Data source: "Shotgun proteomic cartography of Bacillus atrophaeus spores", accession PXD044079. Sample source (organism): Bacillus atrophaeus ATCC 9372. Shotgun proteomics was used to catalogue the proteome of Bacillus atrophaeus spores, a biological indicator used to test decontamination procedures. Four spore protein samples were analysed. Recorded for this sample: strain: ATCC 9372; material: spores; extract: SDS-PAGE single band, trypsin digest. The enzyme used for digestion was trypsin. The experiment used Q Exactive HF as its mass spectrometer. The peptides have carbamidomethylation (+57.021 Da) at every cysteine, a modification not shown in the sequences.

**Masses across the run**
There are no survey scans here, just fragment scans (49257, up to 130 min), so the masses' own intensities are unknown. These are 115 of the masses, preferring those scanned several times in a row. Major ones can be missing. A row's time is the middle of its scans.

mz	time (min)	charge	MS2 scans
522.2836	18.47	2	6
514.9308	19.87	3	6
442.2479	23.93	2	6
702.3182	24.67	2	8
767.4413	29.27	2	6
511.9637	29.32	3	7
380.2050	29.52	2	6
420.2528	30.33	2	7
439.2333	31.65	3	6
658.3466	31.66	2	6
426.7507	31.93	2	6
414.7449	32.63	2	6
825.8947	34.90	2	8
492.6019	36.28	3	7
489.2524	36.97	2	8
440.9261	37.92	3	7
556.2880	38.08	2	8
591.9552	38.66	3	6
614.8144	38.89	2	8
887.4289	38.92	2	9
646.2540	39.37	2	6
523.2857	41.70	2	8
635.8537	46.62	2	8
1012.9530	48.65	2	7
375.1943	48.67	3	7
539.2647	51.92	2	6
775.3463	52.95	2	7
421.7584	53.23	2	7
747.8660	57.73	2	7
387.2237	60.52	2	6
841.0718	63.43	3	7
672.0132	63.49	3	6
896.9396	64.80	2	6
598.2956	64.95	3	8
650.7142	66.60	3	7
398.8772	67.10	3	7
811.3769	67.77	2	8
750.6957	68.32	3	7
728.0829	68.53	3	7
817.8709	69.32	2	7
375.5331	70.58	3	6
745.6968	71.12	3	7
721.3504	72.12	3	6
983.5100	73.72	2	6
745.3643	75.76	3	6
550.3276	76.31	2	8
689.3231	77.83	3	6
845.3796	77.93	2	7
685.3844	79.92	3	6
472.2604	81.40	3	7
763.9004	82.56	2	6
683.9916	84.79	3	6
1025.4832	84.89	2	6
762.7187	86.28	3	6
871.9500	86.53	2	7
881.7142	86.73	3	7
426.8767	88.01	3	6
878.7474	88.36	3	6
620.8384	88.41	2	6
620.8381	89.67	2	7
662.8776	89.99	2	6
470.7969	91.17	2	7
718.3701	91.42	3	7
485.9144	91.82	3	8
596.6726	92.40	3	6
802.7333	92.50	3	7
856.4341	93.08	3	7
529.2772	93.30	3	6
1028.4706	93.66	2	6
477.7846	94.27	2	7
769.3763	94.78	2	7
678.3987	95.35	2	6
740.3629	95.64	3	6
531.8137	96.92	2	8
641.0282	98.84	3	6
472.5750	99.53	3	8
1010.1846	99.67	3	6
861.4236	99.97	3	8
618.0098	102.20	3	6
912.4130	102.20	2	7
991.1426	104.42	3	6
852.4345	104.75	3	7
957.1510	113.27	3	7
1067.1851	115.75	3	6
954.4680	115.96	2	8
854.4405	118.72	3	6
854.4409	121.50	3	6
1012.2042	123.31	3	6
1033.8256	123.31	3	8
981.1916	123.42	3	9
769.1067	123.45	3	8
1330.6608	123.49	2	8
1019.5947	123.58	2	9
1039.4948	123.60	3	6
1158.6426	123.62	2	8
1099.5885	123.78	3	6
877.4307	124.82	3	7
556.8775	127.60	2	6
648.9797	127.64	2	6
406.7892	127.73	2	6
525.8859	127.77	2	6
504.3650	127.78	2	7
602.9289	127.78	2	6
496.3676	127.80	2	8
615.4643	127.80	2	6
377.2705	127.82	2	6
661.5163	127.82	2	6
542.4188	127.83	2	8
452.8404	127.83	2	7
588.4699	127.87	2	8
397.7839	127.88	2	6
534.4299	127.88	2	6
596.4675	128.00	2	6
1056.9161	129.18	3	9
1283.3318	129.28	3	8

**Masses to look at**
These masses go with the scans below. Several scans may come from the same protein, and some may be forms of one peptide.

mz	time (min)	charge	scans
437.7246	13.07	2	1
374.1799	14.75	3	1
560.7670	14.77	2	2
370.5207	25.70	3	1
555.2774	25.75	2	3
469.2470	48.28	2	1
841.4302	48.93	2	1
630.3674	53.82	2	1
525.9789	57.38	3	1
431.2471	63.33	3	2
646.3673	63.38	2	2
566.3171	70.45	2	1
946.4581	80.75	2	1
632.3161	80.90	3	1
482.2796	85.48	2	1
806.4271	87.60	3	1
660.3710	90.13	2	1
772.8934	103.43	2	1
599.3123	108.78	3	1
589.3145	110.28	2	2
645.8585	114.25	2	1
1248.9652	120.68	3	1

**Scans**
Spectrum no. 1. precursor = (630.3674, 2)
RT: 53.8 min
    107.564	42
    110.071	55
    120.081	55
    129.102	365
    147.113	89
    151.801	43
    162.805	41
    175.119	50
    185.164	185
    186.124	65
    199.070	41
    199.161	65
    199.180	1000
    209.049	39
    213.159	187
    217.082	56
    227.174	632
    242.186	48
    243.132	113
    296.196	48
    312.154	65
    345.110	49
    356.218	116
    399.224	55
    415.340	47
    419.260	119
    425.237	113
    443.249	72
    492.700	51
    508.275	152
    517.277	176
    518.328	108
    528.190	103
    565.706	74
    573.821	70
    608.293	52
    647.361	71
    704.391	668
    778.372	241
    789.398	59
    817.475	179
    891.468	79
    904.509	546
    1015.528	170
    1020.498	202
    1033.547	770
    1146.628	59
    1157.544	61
Candidates, best first:
1. LLESIGEVSGKK	fairly high, 90%
Source protein: DNA polymerase I (polA, A0ABN3ZCW4)
Matched peaks: 199.180 (a2); 1033.547 (y10); 704.391 (y7); 227.174 (b2); 904.509 (y9); 129.102 (y1-H2O); 817.475 (y8); 517.277 (y10^2+); 1015.528 (y10-H2O); 508.275 (y10-H2O^2+); 419.260 (y4); 356.218 (b3); 243.132 (LE internal); 425.237 (b4-H2O); 518.328 (y5); 147.113 (y1); 443.249 (b4); 573.821 (y11^2+); 186.124 (GK internal); 1146.628 (y11); 217.082 (ES internal); 399.224 (IGEV internal); 199.070 (ES-H2O internal)

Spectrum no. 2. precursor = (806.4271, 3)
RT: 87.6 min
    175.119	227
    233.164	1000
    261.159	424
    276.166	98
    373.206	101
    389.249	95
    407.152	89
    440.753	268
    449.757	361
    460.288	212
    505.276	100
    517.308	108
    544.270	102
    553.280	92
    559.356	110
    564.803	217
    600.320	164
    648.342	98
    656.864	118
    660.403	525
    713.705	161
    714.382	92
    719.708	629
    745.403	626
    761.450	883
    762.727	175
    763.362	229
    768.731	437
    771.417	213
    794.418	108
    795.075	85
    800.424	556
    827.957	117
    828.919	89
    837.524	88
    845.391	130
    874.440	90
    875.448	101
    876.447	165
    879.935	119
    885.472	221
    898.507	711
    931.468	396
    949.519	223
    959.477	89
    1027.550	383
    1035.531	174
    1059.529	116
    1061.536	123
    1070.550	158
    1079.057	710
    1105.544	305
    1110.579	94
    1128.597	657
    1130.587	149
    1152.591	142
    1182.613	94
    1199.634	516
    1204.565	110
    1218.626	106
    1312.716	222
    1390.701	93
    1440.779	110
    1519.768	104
Candidates, best first:
1. IFSGDKDLTQLATEHTTVAITR	high, 99%
Source protein: DNA polymerase I (polA, A0ABN3ZCW4)
Matched peaks: 233.164 (a2); 761.450 (y7); 898.507 (y8); 1079.057 (y20^2+); 1128.597 (y10); 719.708 (y20^3+); 800.424 (prec-H2O^3+); 660.403 (y6); 1199.634 (y11); 768.731 (y21^3+); 261.159 (b2); 1027.550 (y9); 449.757 (y8^2+); 1105.544 (b10); 440.753 (y8-H2O^2+); 763.362 (b7); 175.119 (y1); 949.519 (y17^2+); 1312.716 (y12); 885.472 (y16^2+); 564.803 (y10^2+); 771.417 (y14^2+); 460.288 (y4); 1035.531 (y19^2+); 876.447 (b8); 600.320 (y11^2+); 1070.550 (y20-NH3^2+); 1152.591 (y21^2+); 656.864 (y12^2+); 827.957 (y15^2+); 559.356 (y5); 1440.779 (y13); 1218.626 (b11); 1519.768 (b14); 544.270 (b10-H2O^2+); 373.206 (TTVA internal); 505.276 (y9-H2O^2+); 276.166 (y2); 389.249 (y3); 1182.613 (y11-NH3); 1110.579 (y10-H2O); 553.280 (b10^2+); 828.919 (b15^2+); 407.152 (FSGD internal); 959.477 (b9-H2O)
Apparently also in the isolation window: IPANKVTILCTGSQGEPMAALSR (3+, m/z 805.42): 517.308 (y5); 745.403 (y7); 874.440 (y8); 931.468 (y9); 1059.529 (y10)

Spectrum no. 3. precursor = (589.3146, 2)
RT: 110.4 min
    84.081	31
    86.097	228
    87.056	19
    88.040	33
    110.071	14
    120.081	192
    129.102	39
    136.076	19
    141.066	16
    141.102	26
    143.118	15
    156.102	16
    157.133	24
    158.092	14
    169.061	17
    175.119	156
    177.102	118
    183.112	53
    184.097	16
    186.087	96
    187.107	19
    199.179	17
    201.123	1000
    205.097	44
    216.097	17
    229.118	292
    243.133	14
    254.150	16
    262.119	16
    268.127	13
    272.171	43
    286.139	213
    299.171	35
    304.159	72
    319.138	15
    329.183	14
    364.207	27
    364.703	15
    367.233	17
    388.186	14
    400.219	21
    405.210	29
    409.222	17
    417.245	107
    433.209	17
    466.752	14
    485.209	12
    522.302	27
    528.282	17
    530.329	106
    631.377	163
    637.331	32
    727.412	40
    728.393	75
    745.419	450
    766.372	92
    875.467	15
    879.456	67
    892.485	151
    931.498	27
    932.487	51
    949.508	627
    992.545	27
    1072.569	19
Candidates, best first:
1. DLGFNTLLER	high, 99%
Source protein: DNA polymerase I (polA, A0ABN3ZCW4)
Matched peaks: 201.123 (a2); 949.508 (y8); 745.419 (y6); 229.118 (b2); 86.097 (imm. L/I); 286.139 (b3); 120.081 (imm. F); 631.377 (y5); 175.119 (y1); 892.485 (y7); 177.102 (GF-CO internal); 417.245 (y3); 530.329 (y4); 728.393 (y6-NH3); 304.159 (y2); 932.487 (y8-NH3); 205.097 (GF internal); 727.412 (y6-H2O); 88.040 (a1); 405.210 (a4); 364.207 (y6-H2O^2+); 931.498 (y8-H2O); 400.219 (y3-NH3); 87.056 (imm. N); 433.209 (b4); 216.097 (NT internal); 262.119 (FN internal); 364.703 (y6-NH3^2+); 875.467 (y7-NH3); 319.138 (GFN internal); 243.133 (LE internal); 158.092 (y1-NH3); 329.183 (NTL internal); 268.127 (b3-H2O)
Apparently also in the isolation window: ANLLEDLSFR (2+, m/z 589.31): 186.087 (b2); 299.171 (b3); 522.302 (y4); 637.331 (y5); 766.372 (y6); 879.456 (y7); 992.545 (y8)

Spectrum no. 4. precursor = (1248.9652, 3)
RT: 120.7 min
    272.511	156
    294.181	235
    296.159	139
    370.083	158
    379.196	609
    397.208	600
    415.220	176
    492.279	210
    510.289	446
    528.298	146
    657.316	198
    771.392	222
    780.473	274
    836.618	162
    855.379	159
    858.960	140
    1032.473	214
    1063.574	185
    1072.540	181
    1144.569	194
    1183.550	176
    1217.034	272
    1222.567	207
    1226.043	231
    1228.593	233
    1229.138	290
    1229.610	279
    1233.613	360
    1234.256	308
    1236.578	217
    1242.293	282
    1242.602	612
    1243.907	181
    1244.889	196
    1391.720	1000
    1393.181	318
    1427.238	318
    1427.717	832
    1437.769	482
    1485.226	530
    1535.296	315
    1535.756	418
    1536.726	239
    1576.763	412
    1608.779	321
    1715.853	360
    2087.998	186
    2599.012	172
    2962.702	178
Candidates, best first:
1. ELATIM[Oxidation]TDAPIDISLAELDYDGFNREQVISIFK selected as M+1	fairly high, 90%
Source protein: DNA polymerase I (polA, A0ABN3ZCW4)
Matched peaks: 1391.720 (y24^2+); 397.208 (b4-H2O); 1437.769 (y12); 510.289 (b5-H2O); 1715.853 (y14); 1608.779 (y28^2+); 1427.238 (y25^2+); 1535.296 (y27^2+); 1229.138 (y21^2+); 294.181 (y2); 1072.540 (y18^2+); 415.220 (b4); 528.298 (b5); 296.159 (b3-H2O)

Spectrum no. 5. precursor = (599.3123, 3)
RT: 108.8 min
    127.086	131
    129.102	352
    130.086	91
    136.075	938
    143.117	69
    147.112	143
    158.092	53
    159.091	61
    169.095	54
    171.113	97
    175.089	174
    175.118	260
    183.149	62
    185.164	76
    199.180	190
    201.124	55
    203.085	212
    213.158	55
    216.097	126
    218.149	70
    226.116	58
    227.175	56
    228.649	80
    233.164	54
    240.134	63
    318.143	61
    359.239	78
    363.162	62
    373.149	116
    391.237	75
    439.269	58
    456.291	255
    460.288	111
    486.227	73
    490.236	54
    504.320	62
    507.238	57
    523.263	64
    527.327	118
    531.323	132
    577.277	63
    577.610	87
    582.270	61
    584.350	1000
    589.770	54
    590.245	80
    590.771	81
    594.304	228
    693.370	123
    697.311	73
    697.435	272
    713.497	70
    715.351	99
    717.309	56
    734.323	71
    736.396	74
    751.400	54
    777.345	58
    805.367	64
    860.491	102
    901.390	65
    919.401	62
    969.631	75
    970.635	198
Candidates, best first:
1. GIHTNAVYGFTMILMK	high, 99%
Source protein: DNA polymerase I (polA, A0ABN3ZCW4)
Matched peaks: 136.075 (imm. Y); 129.102 (y1-H2O); 594.304 (b6); 147.112 (y1); 693.370 (b7); 171.113 (b2); 130.086 (y1-NH3); 391.237 (y3); 736.396 (y6); 143.117 (a2); 523.263 (b5); 577.277 (b6-NH3); 504.320 (y4)

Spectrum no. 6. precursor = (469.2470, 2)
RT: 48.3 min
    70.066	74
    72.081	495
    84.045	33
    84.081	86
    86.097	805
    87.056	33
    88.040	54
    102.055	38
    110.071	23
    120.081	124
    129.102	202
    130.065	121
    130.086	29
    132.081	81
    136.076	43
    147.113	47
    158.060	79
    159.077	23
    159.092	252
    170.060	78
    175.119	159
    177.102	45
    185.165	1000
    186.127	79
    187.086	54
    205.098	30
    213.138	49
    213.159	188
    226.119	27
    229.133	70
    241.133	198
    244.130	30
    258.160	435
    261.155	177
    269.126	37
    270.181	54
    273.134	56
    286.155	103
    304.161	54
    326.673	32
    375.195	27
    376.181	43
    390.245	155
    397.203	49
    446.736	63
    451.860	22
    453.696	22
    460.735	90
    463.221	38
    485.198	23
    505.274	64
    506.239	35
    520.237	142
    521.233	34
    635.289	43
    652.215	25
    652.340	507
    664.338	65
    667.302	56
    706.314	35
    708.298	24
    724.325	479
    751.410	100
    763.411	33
Candidates, best first:
1. WVFDSKR	fairly high, 95%
Source protein: DNA polymerase I (polA, A0ABN3ZCW4)
Matched peaks: 652.340 (y5); 72.081 (imm. V); 258.160 (a2); 159.092 (imm. W); 175.119 (y1); 390.245 (y3); 120.081 (imm. F); 286.155 (b2); 751.410 (y6); 460.735 (prec-NH3^2+); 84.081 (imm. K-NH3); 505.274 (y4); 88.040 (imm. D); 635.289 (b5); 326.673 (y5^2+)
Apparently also in the isolation window: VIGFGSDNK (2+, m/z 468.74): 147.113 (y1); 213.159 (b2); 261.155 (y2); 270.181 (b3); 376.181 (y3); 520.237 (y5); 667.302 (y6); 724.325 (y7)

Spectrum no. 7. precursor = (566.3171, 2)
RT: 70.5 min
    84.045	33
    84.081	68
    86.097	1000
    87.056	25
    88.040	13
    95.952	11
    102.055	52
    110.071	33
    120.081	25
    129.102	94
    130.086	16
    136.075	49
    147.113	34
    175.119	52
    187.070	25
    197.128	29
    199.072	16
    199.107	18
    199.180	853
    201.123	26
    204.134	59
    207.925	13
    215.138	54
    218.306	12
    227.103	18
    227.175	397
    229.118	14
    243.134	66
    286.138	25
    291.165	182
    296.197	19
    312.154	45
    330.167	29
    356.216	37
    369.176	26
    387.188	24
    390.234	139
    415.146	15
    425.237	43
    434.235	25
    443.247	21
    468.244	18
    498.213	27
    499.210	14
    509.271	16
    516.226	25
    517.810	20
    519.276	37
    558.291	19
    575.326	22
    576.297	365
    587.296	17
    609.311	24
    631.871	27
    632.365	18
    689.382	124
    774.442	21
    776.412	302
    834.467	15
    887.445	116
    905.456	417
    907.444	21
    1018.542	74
Against scan 1, the neutral mass is about 128.10 Da lighter. The peaks in common include that scan's b2, b3, b4 and y1. Shifted by that mass: scan 1's y4 to 291.165 (y3 here), y5 to 390.234 (y4 here), y7 to 576.297 (y6 here), y8 to 689.382 (y7 here), y9 to 776.412 (y8 here).
Candidates, best first:
1. LLESIGEVSGK	high, 99%
Source protein: DNA polymerase I (polA, A0ABN3ZCW4)
Matched peaks: 86.097 (imm. L/I); 199.180 (a2); 905.456 (y9); 227.175 (b2); 576.297 (y6); 776.412 (y8); 291.165 (y3); 390.234 (y4); 689.382 (y7); 887.445 (y9-H2O); 129.102 (y1-H2O); 1018.542 (y10); 84.081 (imm. K-NH3); 243.134 (LE internal); 204.134 (y2); 215.138 (LE-CO internal); 102.055 (imm. E); 312.154 (LES-H2O internal); 425.237 (b4-H2O); 519.276 (y5); 356.216 (b3); 147.113 (y1); 84.045 (imm. E-H2O); 330.167 (LES internal); 201.123 (SI internal); 187.070 (GE internal); 286.138 (GEV internal); 387.188 (ESIG internal); 443.247 (b4); 558.291 (y6-H2O); 130.086 (y1-NH3); 229.118 (EV internal)

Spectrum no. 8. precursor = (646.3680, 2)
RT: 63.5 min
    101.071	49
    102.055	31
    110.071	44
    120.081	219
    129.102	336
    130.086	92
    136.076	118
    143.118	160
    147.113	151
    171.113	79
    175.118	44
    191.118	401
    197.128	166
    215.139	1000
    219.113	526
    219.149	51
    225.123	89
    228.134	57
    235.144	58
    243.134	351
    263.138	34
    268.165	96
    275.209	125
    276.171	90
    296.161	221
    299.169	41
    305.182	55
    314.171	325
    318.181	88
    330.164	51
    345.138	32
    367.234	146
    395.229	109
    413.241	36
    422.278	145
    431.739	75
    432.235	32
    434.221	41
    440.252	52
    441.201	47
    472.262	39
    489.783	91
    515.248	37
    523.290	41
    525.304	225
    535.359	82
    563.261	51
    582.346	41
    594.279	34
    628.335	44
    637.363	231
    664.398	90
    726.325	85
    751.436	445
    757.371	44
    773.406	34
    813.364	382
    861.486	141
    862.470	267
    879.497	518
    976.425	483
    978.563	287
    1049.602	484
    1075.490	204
Candidates, best first:
1. EIAVQSEIFKK	high, 99%
Source protein: DNA polymerase I (polA, A0ABN3ZCW4)
Matched peaks: 215.139 (a2); 879.497 (y7); 1049.602 (y9); 751.436 (y6); 243.134 (b2); 129.102 (y1-H2O); 314.171 (b3); 978.563 (y8); 862.470 (y7-NH3); 637.363 (prec-H2O^2+); 525.304 (y9^2+); 296.161 (b3-H2O); 120.081 (imm. F); 143.118 (AV-CO internal); 147.113 (y1); 422.278 (y3); 861.486 (y7-H2O); 275.209 (y2); 395.229 (b4-H2O); 130.086 (y1-NH3); 489.783 (y8^2+); 664.398 (y5); 276.171 (FK internal); 225.123 (b2-H2O); 535.359 (y4); 171.113 (AV internal); 431.739 (y7-NH3^2+); 228.134 (VQ internal); 440.252 (y7^2+); 330.164 (SEI internal); 101.071 (imm. Q); 628.335 (b6); 757.371 (b7); 299.169 (AVQ internal); 523.290 (b5-H2O); 413.241 (b4); 345.138 (QSE internal); 102.055 (a1)
Apparently also in the isolation window: AFVYSYEESAK (2+, m/z 647.30): 219.113 (b2); 305.182 (y3); 318.181 (b3); 813.364 (y7); 976.425 (y8); 1075.490 (y9)

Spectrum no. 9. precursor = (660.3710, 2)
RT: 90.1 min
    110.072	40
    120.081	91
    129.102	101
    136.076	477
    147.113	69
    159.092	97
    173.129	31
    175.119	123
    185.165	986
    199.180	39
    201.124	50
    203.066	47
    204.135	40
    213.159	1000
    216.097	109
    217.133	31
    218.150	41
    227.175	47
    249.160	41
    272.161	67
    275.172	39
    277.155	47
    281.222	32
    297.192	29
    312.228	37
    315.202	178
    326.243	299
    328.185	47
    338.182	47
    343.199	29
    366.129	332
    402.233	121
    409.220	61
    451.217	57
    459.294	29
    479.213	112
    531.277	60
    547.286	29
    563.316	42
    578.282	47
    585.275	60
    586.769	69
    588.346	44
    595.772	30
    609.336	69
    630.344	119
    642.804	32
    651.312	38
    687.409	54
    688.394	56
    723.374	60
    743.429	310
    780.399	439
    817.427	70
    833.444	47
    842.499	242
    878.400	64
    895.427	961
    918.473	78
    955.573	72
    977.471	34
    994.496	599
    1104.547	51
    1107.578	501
Candidates, best first:
1. LVLVDGNSLAYR	high, 99%
Source protein: DNA polymerase I (polA, A0ABN3ZCW4)
Matched peaks: 213.159 (b2); 185.165 (a2); 895.427 (y8); 994.496 (y9); 1107.578 (y10); 136.076 (imm. Y); 780.399 (y7); 326.243 (b3); 175.119 (y1); 609.336 (y5); 272.161 (SLA internal); 878.400 (y8-NH3); 409.220 (y3); 723.374 (y6); 201.124 (SL internal); 338.182 (y2); 328.185 (LVD internal); 312.228 (VLV internal); 977.471 (y9-NH3); 173.129 (SL-CO internal)

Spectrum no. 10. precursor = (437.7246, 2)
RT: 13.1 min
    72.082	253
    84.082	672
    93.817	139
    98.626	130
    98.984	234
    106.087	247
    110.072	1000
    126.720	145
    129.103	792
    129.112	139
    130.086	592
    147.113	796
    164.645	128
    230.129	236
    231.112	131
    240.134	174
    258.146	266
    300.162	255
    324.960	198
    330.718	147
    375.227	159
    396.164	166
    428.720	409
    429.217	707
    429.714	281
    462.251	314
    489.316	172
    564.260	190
Candidates, best first:
1. QFHSVEK	high, 98%
Source protein: DNA polymerase I (polA, A0ABN3ZCW4)
Matched peaks: 110.072 (imm. H); 147.113 (y1); 129.103 (y1-H2O); 429.217 (prec-NH3^2+); 84.082 (imm. K-NH3); 130.086 (y1-NH3); 428.720 (prec-H2O^2+); 462.251 (y4); 258.146 (y2-H2O); 300.162 (y5^2+); 72.082 (imm. V); 396.164 (b3-NH3); 375.227 (y3)

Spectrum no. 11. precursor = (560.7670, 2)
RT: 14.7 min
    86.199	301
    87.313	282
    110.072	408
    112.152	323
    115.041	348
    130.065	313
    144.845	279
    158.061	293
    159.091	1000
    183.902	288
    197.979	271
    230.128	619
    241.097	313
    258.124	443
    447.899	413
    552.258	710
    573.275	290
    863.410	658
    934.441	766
Candidates, best first:
1. WAEDESQKK	fairly high, 90%
Source protein: DNA polymerase I (polA, A0ABN3ZCW4)
Matched peaks: 159.091 (imm. W); 934.441 (y8); 552.258 (prec-NH3^2+); 863.410 (y7); 230.128 (a2); 258.124 (b2)

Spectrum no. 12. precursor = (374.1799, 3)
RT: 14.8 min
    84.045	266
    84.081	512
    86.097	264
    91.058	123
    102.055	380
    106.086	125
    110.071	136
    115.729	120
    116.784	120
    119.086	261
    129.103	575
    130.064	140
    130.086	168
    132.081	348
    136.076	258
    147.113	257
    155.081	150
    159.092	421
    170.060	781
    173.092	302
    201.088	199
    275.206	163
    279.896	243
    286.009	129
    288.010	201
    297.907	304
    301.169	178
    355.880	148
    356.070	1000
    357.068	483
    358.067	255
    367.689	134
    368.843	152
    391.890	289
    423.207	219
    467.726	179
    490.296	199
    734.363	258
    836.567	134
Candidates, best first:
1. WAEDESQKK	high, 99%
Source protein: DNA polymerase I (polA, A0ABN3ZCW4)
Matched peaks: 129.103 (y1-H2O); 84.081 (imm. K-NH3); 159.092 (imm. W); 102.055 (imm. E); 84.045 (imm. E-H2O); 734.363 (y6); 147.113 (y1); 423.207 (y7-H2O^2+); 490.296 (y4); 467.726 (y8^2+); 301.169 (y5-H2O^2+); 130.086 (y1-NH3); 275.206 (y2); 367.689 (y6^2+)

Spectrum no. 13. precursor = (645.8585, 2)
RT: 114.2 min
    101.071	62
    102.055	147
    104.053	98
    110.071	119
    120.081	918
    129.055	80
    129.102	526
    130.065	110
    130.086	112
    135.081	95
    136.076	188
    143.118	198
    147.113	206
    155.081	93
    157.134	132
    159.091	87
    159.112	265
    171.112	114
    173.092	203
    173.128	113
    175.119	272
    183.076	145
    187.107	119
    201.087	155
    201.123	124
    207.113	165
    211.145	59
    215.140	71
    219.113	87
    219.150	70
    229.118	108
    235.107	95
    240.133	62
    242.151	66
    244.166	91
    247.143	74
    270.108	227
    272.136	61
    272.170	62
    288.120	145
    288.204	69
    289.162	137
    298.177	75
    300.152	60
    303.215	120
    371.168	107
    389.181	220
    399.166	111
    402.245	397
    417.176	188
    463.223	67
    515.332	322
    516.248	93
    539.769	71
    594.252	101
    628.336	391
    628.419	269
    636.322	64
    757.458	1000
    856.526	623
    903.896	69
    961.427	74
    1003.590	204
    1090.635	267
Candidates, best first:
1. EASFVELLINR	high, 99%
Source protein: Ribose ABC transporter (ATP-binding protein) (BATR1942_15875, A0ABM5M1S4)
Matched peaks: 757.458 (y6); 120.081 (imm. F); 856.526 (y7); 402.245 (y3); 515.332 (y4); 175.119 (y1); 628.419 (y5); 1090.635 (y9); 270.108 (b3-H2O); 1003.590 (y8); 173.092 (a2); 417.176 (b4-H2O); 207.113 (SF-CO internal); 201.087 (b2); 102.055 (a1); 183.076 (b2-H2O); 288.120 (b3); 289.162 (y2); 201.123 (VE-CO internal); 229.118 (VE internal); 235.107 (SF internal); 516.248 (b5-H2O); 247.143 (FV internal); 219.150 (FV-CO internal); 463.223 (SFVE internal); 272.136 (y2-NH3)

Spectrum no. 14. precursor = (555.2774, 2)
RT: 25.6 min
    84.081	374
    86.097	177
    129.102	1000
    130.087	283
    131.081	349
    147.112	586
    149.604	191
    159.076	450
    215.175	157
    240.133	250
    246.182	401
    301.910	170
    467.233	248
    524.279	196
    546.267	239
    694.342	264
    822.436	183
Candidates, best first:
1. SAEKDGFEVK	high, 99%
Source protein: DNA polymerase I (polA, A0ABN3ZCW4)
Matched peaks: 129.102 (y1-H2O); 147.112 (y1); 159.076 (b2); 246.182 (y2); 84.081 (imm. K-NH3); 131.081 (a2); 130.087 (y1-NH3); 694.342 (y6); 467.233 (y8-H2O^2+); 546.267 (prec-H2O^2+); 822.436 (y7)

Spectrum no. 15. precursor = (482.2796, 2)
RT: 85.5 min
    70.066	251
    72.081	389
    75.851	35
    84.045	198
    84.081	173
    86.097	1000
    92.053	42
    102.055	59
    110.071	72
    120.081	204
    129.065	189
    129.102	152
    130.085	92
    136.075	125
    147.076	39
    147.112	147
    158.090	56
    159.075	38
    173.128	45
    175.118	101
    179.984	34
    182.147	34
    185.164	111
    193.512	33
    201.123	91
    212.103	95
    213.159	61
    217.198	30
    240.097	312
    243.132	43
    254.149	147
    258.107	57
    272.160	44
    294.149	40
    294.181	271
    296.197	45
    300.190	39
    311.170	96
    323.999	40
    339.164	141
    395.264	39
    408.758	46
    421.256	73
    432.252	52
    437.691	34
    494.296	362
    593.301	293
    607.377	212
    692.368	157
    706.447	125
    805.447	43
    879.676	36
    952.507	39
Candidates, best first:
1. EQVISIFK	high, 99%
Source protein: DNA polymerase I (polA, A0ABN3ZCW4)
Matched peaks: 86.097 (imm. L/I); 72.081 (imm. V); 494.296 (y4); 240.097 (b2-H2O); 294.181 (y2); 607.377 (y5); 120.081 (imm. F); 84.045 (imm. E-H2O); 84.081 (imm. K-NH3); 129.102 (y1-H2O); 147.112 (y1); 339.164 (b3-H2O); 706.447 (y6); 185.164 (VI-CO internal); 130.085 (y1-NH3); 201.123 (IS internal); 213.159 (VI internal); 102.055 (a1); 258.107 (b2); 173.128 (IS-CO internal); 300.190 (VIS internal)

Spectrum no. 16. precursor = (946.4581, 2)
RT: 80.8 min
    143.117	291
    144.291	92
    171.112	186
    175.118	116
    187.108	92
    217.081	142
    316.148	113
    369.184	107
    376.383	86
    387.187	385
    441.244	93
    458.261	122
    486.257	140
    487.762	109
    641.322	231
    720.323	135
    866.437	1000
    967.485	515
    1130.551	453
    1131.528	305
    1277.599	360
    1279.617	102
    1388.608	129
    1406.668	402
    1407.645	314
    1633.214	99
Candidates, best first:
1. GITDVEFYTPQHVEEK	high, 99%
Source protein: DNA polymerase I (polA, A0ABN3ZCW4)
Matched peaks: 866.437 (y7); 967.485 (y8); 1130.551 (y9); 1406.668 (y11); 387.187 (b4); 1277.599 (y10); 143.117 (a2); 641.322 (y5); 171.112 (b2); 217.081 (TD internal); 486.257 (b5); 458.261 (a5); 316.148 (TDV internal); 369.184 (b4-H2O)

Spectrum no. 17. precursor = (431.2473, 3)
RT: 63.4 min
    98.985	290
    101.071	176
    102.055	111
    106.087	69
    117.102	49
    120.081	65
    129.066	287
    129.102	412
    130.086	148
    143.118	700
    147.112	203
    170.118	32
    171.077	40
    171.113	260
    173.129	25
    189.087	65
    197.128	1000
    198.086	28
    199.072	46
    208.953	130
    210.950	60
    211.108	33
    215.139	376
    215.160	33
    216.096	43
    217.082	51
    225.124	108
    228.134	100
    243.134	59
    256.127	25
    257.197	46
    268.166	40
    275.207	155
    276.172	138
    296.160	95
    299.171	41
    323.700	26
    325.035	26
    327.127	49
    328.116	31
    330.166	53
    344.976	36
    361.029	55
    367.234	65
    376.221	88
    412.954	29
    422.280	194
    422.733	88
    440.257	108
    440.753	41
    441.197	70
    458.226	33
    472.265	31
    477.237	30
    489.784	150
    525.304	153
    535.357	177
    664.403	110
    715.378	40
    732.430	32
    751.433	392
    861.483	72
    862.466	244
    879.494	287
Same neutral mass as scan 8, at another charge and at about the same time. Recurring here: that scan's y2, y3, y4, y5, y6, y7, y8^2+ and y9^2+.
Candidates, best first:
1. EIAVQSEIFKK	high, 99%
Source protein: DNA polymerase I (polA, A0ABN3ZCW4)
Matched peaks: 143.118 (AV-CO internal); 129.102 (y1-H2O); 751.433 (y6); 215.139 (a2); 879.494 (y7); 171.113 (AV internal); 862.466 (y7-NH3); 147.112 (y1); 422.280 (y3); 535.357 (y4); 101.071 (imm. Q); 275.207 (y2); 525.304 (y9^2+); 489.784 (y8^2+); 130.086 (y1-NH3); 276.172 (FK internal); 102.055 (a1); 664.403 (y5); 225.124 (b2-H2O); 228.134 (VQ internal); 296.160 (b3-H2O); 376.221 (y6^2+); 861.483 (y7-H2O); 189.087 (SE-CO internal); 120.081 (imm. F); 243.134 (b2); 330.166 (SEI internal); 217.082 (SE internal); 199.072 (SE-H2O internal); 257.197 (y2-H2O); 216.096 (QS internal); 299.171 (AVQ internal); 458.226 (QSEI internal); 477.237 (SEIF internal); 198.086 (QS-H2O internal); 323.700 (y5-H2O^2+)

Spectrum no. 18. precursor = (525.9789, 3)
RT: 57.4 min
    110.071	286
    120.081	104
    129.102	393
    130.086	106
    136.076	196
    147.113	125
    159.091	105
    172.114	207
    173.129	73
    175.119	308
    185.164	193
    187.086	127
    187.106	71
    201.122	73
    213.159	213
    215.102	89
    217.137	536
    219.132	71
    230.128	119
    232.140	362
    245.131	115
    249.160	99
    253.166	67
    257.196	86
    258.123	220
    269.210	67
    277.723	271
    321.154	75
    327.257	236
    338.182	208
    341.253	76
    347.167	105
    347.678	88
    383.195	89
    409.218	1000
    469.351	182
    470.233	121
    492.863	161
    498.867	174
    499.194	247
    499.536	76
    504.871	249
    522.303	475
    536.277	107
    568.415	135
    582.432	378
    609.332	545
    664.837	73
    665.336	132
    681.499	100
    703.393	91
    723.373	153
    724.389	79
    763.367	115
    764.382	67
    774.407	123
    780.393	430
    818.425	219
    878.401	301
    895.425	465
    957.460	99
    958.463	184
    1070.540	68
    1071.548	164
Relative to scan 9, the neutral mass is about 256.19 Da heavier. The peaks in common include scan 9's y1, y2, y3, y5, y6, y7 and y8. Moved by the same mass: scan 9's b2 to 469.351 (b4 here), b3 to 582.432 (b5 here).
Candidates, best first:
1. KKLVLVDGNSLAYR	high, 99%
Source protein: DNA polymerase I (polA, A0ABN3ZCW4)
Matched peaks: 409.218 (y3); 609.332 (y5); 522.303 (y4); 895.425 (y8); 780.393 (y7); 129.102 (b2^2+); 582.432 (b5); 175.119 (y1); 878.401 (y8-NH3); 213.159 (LV internal); 338.182 (y2); 136.076 (imm. Y); 185.164 (LV-CO internal); 469.351 (b4); 723.373 (y6); 763.367 (y7-NH3); 681.499 (b6); 215.102 (VD internal); 257.196 (b2); 341.253 (b6^2+); 321.154 (y2-NH3); 173.129 (SL-CO internal); 201.122 (SL internal); 187.106 (VD-CO internal)

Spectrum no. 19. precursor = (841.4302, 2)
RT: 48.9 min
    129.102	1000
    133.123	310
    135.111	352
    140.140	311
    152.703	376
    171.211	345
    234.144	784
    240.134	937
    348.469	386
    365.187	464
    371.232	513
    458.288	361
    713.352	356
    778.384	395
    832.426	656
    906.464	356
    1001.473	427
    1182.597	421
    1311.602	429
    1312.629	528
Candidates, best first:
1. EKLEEFKDQAVMSK	fairly high, 90%
Source protein: DNA polymerase I (polA, A0ABN3ZCW4)
Matched peaks: 129.102 (y1-H2O); 240.134 (b2-H2O); 234.144 (y2); 832.426 (prec-H2O^2+); 371.232 (b3); 365.187 (y3); 1311.602 (y11); 1182.597 (y10); 778.384 (y7); 906.464 (y8)

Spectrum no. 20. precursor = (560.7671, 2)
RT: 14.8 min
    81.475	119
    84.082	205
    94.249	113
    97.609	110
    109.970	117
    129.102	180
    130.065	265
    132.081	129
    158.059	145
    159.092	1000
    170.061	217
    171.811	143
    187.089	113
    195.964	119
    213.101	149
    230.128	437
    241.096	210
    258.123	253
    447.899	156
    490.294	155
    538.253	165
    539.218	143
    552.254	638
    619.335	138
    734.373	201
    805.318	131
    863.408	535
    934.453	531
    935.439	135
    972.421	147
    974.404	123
The same precursor as scan 11 and at about the same time. Recurring here: scan 11's b2, y7 and y8.
Candidates, best first:
1. WAEDESQKK	high, 99%
Source protein: DNA polymerase I (polA, A0ABN3ZCW4)
Matched peaks: 159.092 (imm. W); 552.254 (prec-NH3^2+); 863.408 (y7); 934.453 (y8); 230.128 (a2); 258.123 (b2); 84.082 (imm. K-NH3); 734.373 (y6); 129.102 (y1-H2O); 490.294 (y4); 619.335 (y5); 974.404 (b8)

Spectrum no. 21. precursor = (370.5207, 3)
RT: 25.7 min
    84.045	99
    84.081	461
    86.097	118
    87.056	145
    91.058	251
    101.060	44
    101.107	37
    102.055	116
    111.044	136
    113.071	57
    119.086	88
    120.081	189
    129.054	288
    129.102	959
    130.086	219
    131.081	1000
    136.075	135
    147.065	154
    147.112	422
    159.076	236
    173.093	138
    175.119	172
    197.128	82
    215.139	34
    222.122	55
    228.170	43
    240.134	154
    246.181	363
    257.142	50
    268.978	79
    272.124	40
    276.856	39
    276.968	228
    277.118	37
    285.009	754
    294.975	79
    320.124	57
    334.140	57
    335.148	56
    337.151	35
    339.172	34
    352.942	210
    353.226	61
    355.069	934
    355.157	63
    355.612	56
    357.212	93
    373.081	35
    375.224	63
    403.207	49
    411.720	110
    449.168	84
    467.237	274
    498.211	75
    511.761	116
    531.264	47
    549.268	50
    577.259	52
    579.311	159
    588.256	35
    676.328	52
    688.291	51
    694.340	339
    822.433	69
The same neutral mass as scan 14, in a different charge state and at about the same time. The peaks in common include scan 14's b2, y1, y2, y6 and y7.
Candidates, best first:
1. SAEKDGFEVK	high, 99%
Source protein: DNA polymerase I (polA, A0ABN3ZCW4)
Matched peaks: 131.081 (a2); 129.102 (y1-H2O); 84.081 (imm. K-NH3); 147.112 (y1); 246.181 (y2); 694.340 (y6); 467.237 (y8-H2O^2+); 159.076 (b2); 130.086 (y1-NH3); 120.081 (imm. F); 579.311 (y5); 511.761 (y9^2+); 102.055 (imm. E); 411.720 (y7^2+); 84.045 (imm. E-H2O); 357.212 (y3-H2O); 449.168 (DGFE internal); 822.433 (y7); 375.224 (y3); 334.140 (GFE internal); 320.124 (DGF internal); 676.328 (y6-H2O); 403.207 (y7-NH3^2+); 228.170 (y2-H2O); 101.107 (imm. K); 588.256 (b6)

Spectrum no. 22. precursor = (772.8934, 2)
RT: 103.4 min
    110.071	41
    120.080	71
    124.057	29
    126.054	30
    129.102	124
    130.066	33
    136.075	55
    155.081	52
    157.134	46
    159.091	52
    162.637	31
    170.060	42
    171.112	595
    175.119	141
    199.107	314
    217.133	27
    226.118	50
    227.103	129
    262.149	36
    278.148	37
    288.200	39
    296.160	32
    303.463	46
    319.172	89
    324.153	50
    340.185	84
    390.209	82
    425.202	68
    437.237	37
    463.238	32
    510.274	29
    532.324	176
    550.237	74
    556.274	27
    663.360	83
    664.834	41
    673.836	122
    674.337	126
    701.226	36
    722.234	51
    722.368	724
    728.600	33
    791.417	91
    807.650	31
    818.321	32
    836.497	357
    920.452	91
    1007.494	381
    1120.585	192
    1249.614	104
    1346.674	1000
Candidates, best first:
1. TPPELSEQMPFIR	high, 99%
Source protein: DNA polymerase I (polA, A0ABN3ZCW4)
Matched peaks: 1346.674 (y11); 722.368 (y12^2+); 171.112 (a2); 1007.494 (y8); 199.107 (b2); 1120.585 (y9); 532.324 (y4); 175.119 (y1); 227.103 (PE internal); 674.337 (y11^2+ isotope); 673.836 (y11^2+); 1249.614 (y10); 920.452 (y7); 791.417 (y6); 340.185 (PEL internal); 663.360 (y5); 120.080 (imm. F); 425.202 (b4); 324.153 (PPE internal); 664.834 (y11-H2O^2+); 288.200 (y2); 437.237 (PPEL internal); 278.148 (b3-H2O); 296.160 (b3)

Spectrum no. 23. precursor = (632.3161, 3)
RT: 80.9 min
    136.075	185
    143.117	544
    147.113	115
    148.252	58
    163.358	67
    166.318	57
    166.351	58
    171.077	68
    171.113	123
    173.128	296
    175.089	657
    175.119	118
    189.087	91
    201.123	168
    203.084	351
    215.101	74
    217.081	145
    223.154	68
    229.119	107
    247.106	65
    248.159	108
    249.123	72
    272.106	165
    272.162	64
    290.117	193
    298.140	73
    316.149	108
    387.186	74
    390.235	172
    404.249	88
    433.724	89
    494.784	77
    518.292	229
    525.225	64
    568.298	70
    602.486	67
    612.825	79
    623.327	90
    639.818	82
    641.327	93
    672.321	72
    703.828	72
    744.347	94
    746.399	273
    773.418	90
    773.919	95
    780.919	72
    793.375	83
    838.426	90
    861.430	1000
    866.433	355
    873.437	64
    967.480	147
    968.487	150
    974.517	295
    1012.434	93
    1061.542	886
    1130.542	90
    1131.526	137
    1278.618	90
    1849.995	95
Candidates, best first:
1. GITDVEFYTPQHVEEK selected as M+3	fairly high, 90%
Source protein: DNA polymerase I (polA, A0ABN3ZCW4)
Matched peaks: 143.117 (a2); 866.433 (y7); 136.075 (imm. Y); 968.487 (y8 isotope); 967.480 (y8); 171.113 (b2); 147.113 (y1); 316.149 (TDV internal); 744.347 (b7-H2O); 641.327 (y5); 1130.542 (y9); 433.724 (y7^2+); 387.186 (b4); 298.140 (TDV-H2O internal); 703.828 (y11^2+); 272.162 (b3)

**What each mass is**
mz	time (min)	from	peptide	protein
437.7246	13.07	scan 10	QFHSVEK	polA
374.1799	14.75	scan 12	WAEDESQKK	polA
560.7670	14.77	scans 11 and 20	WAEDESQKK	polA
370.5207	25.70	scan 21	SAEKDGFEVK	polA
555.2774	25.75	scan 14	SAEKDGFEVK	polA
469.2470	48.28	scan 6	WVFDSKR	polA
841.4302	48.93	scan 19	EKLEEFKDQAVMSK	polA
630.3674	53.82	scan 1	LLESIGEVSGKK	polA
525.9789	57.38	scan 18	KKLVLVDGNSLAYR	polA
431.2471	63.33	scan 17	EIAVQSEIFKK	polA
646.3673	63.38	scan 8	EIAVQSEIFKK	polA
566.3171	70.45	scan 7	LLESIGEVSGK	polA
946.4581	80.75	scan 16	GITDVEFYTPQHVEEK	polA
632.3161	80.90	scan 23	GITDVEFYTPQHVEEK selected as M+3	polA
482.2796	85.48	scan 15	EQVISIFK	polA
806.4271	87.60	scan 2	IFSGDKDLTQLATEHTTVAITR	polA
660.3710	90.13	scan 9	LVLVDGNSLAYR	polA
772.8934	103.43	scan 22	TPPELSEQMPFIR	polA
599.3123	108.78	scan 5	GIHTNAVYGFTMILMK	polA
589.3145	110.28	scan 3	DLGFNTLLER	polA
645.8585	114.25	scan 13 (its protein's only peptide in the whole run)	EASFVELLINR	Ribose ABC transporter (ATP-binding protein) (A0ABM5M1S4) (rests on one peptide)
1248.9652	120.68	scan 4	ELATIM[Oxidation]TDAPIDISLAELDYDGFNREQVISIFK selected as M+1	polA

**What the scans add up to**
- Scans 1, 2, 3, 4, 5, 6, 7, 8, 9, 10, 11, 12, 14, 15, 16, 17, 18, 19, 20, 21, 22 and 23: 17 peptides of DNA polymerase I (polA, A0ABN3ZCW4). These scans cover residues 5-18, 31-46, 82-94, 122-153, 155-170, 209-227, 230-286 and 353-379 of its 880 residues.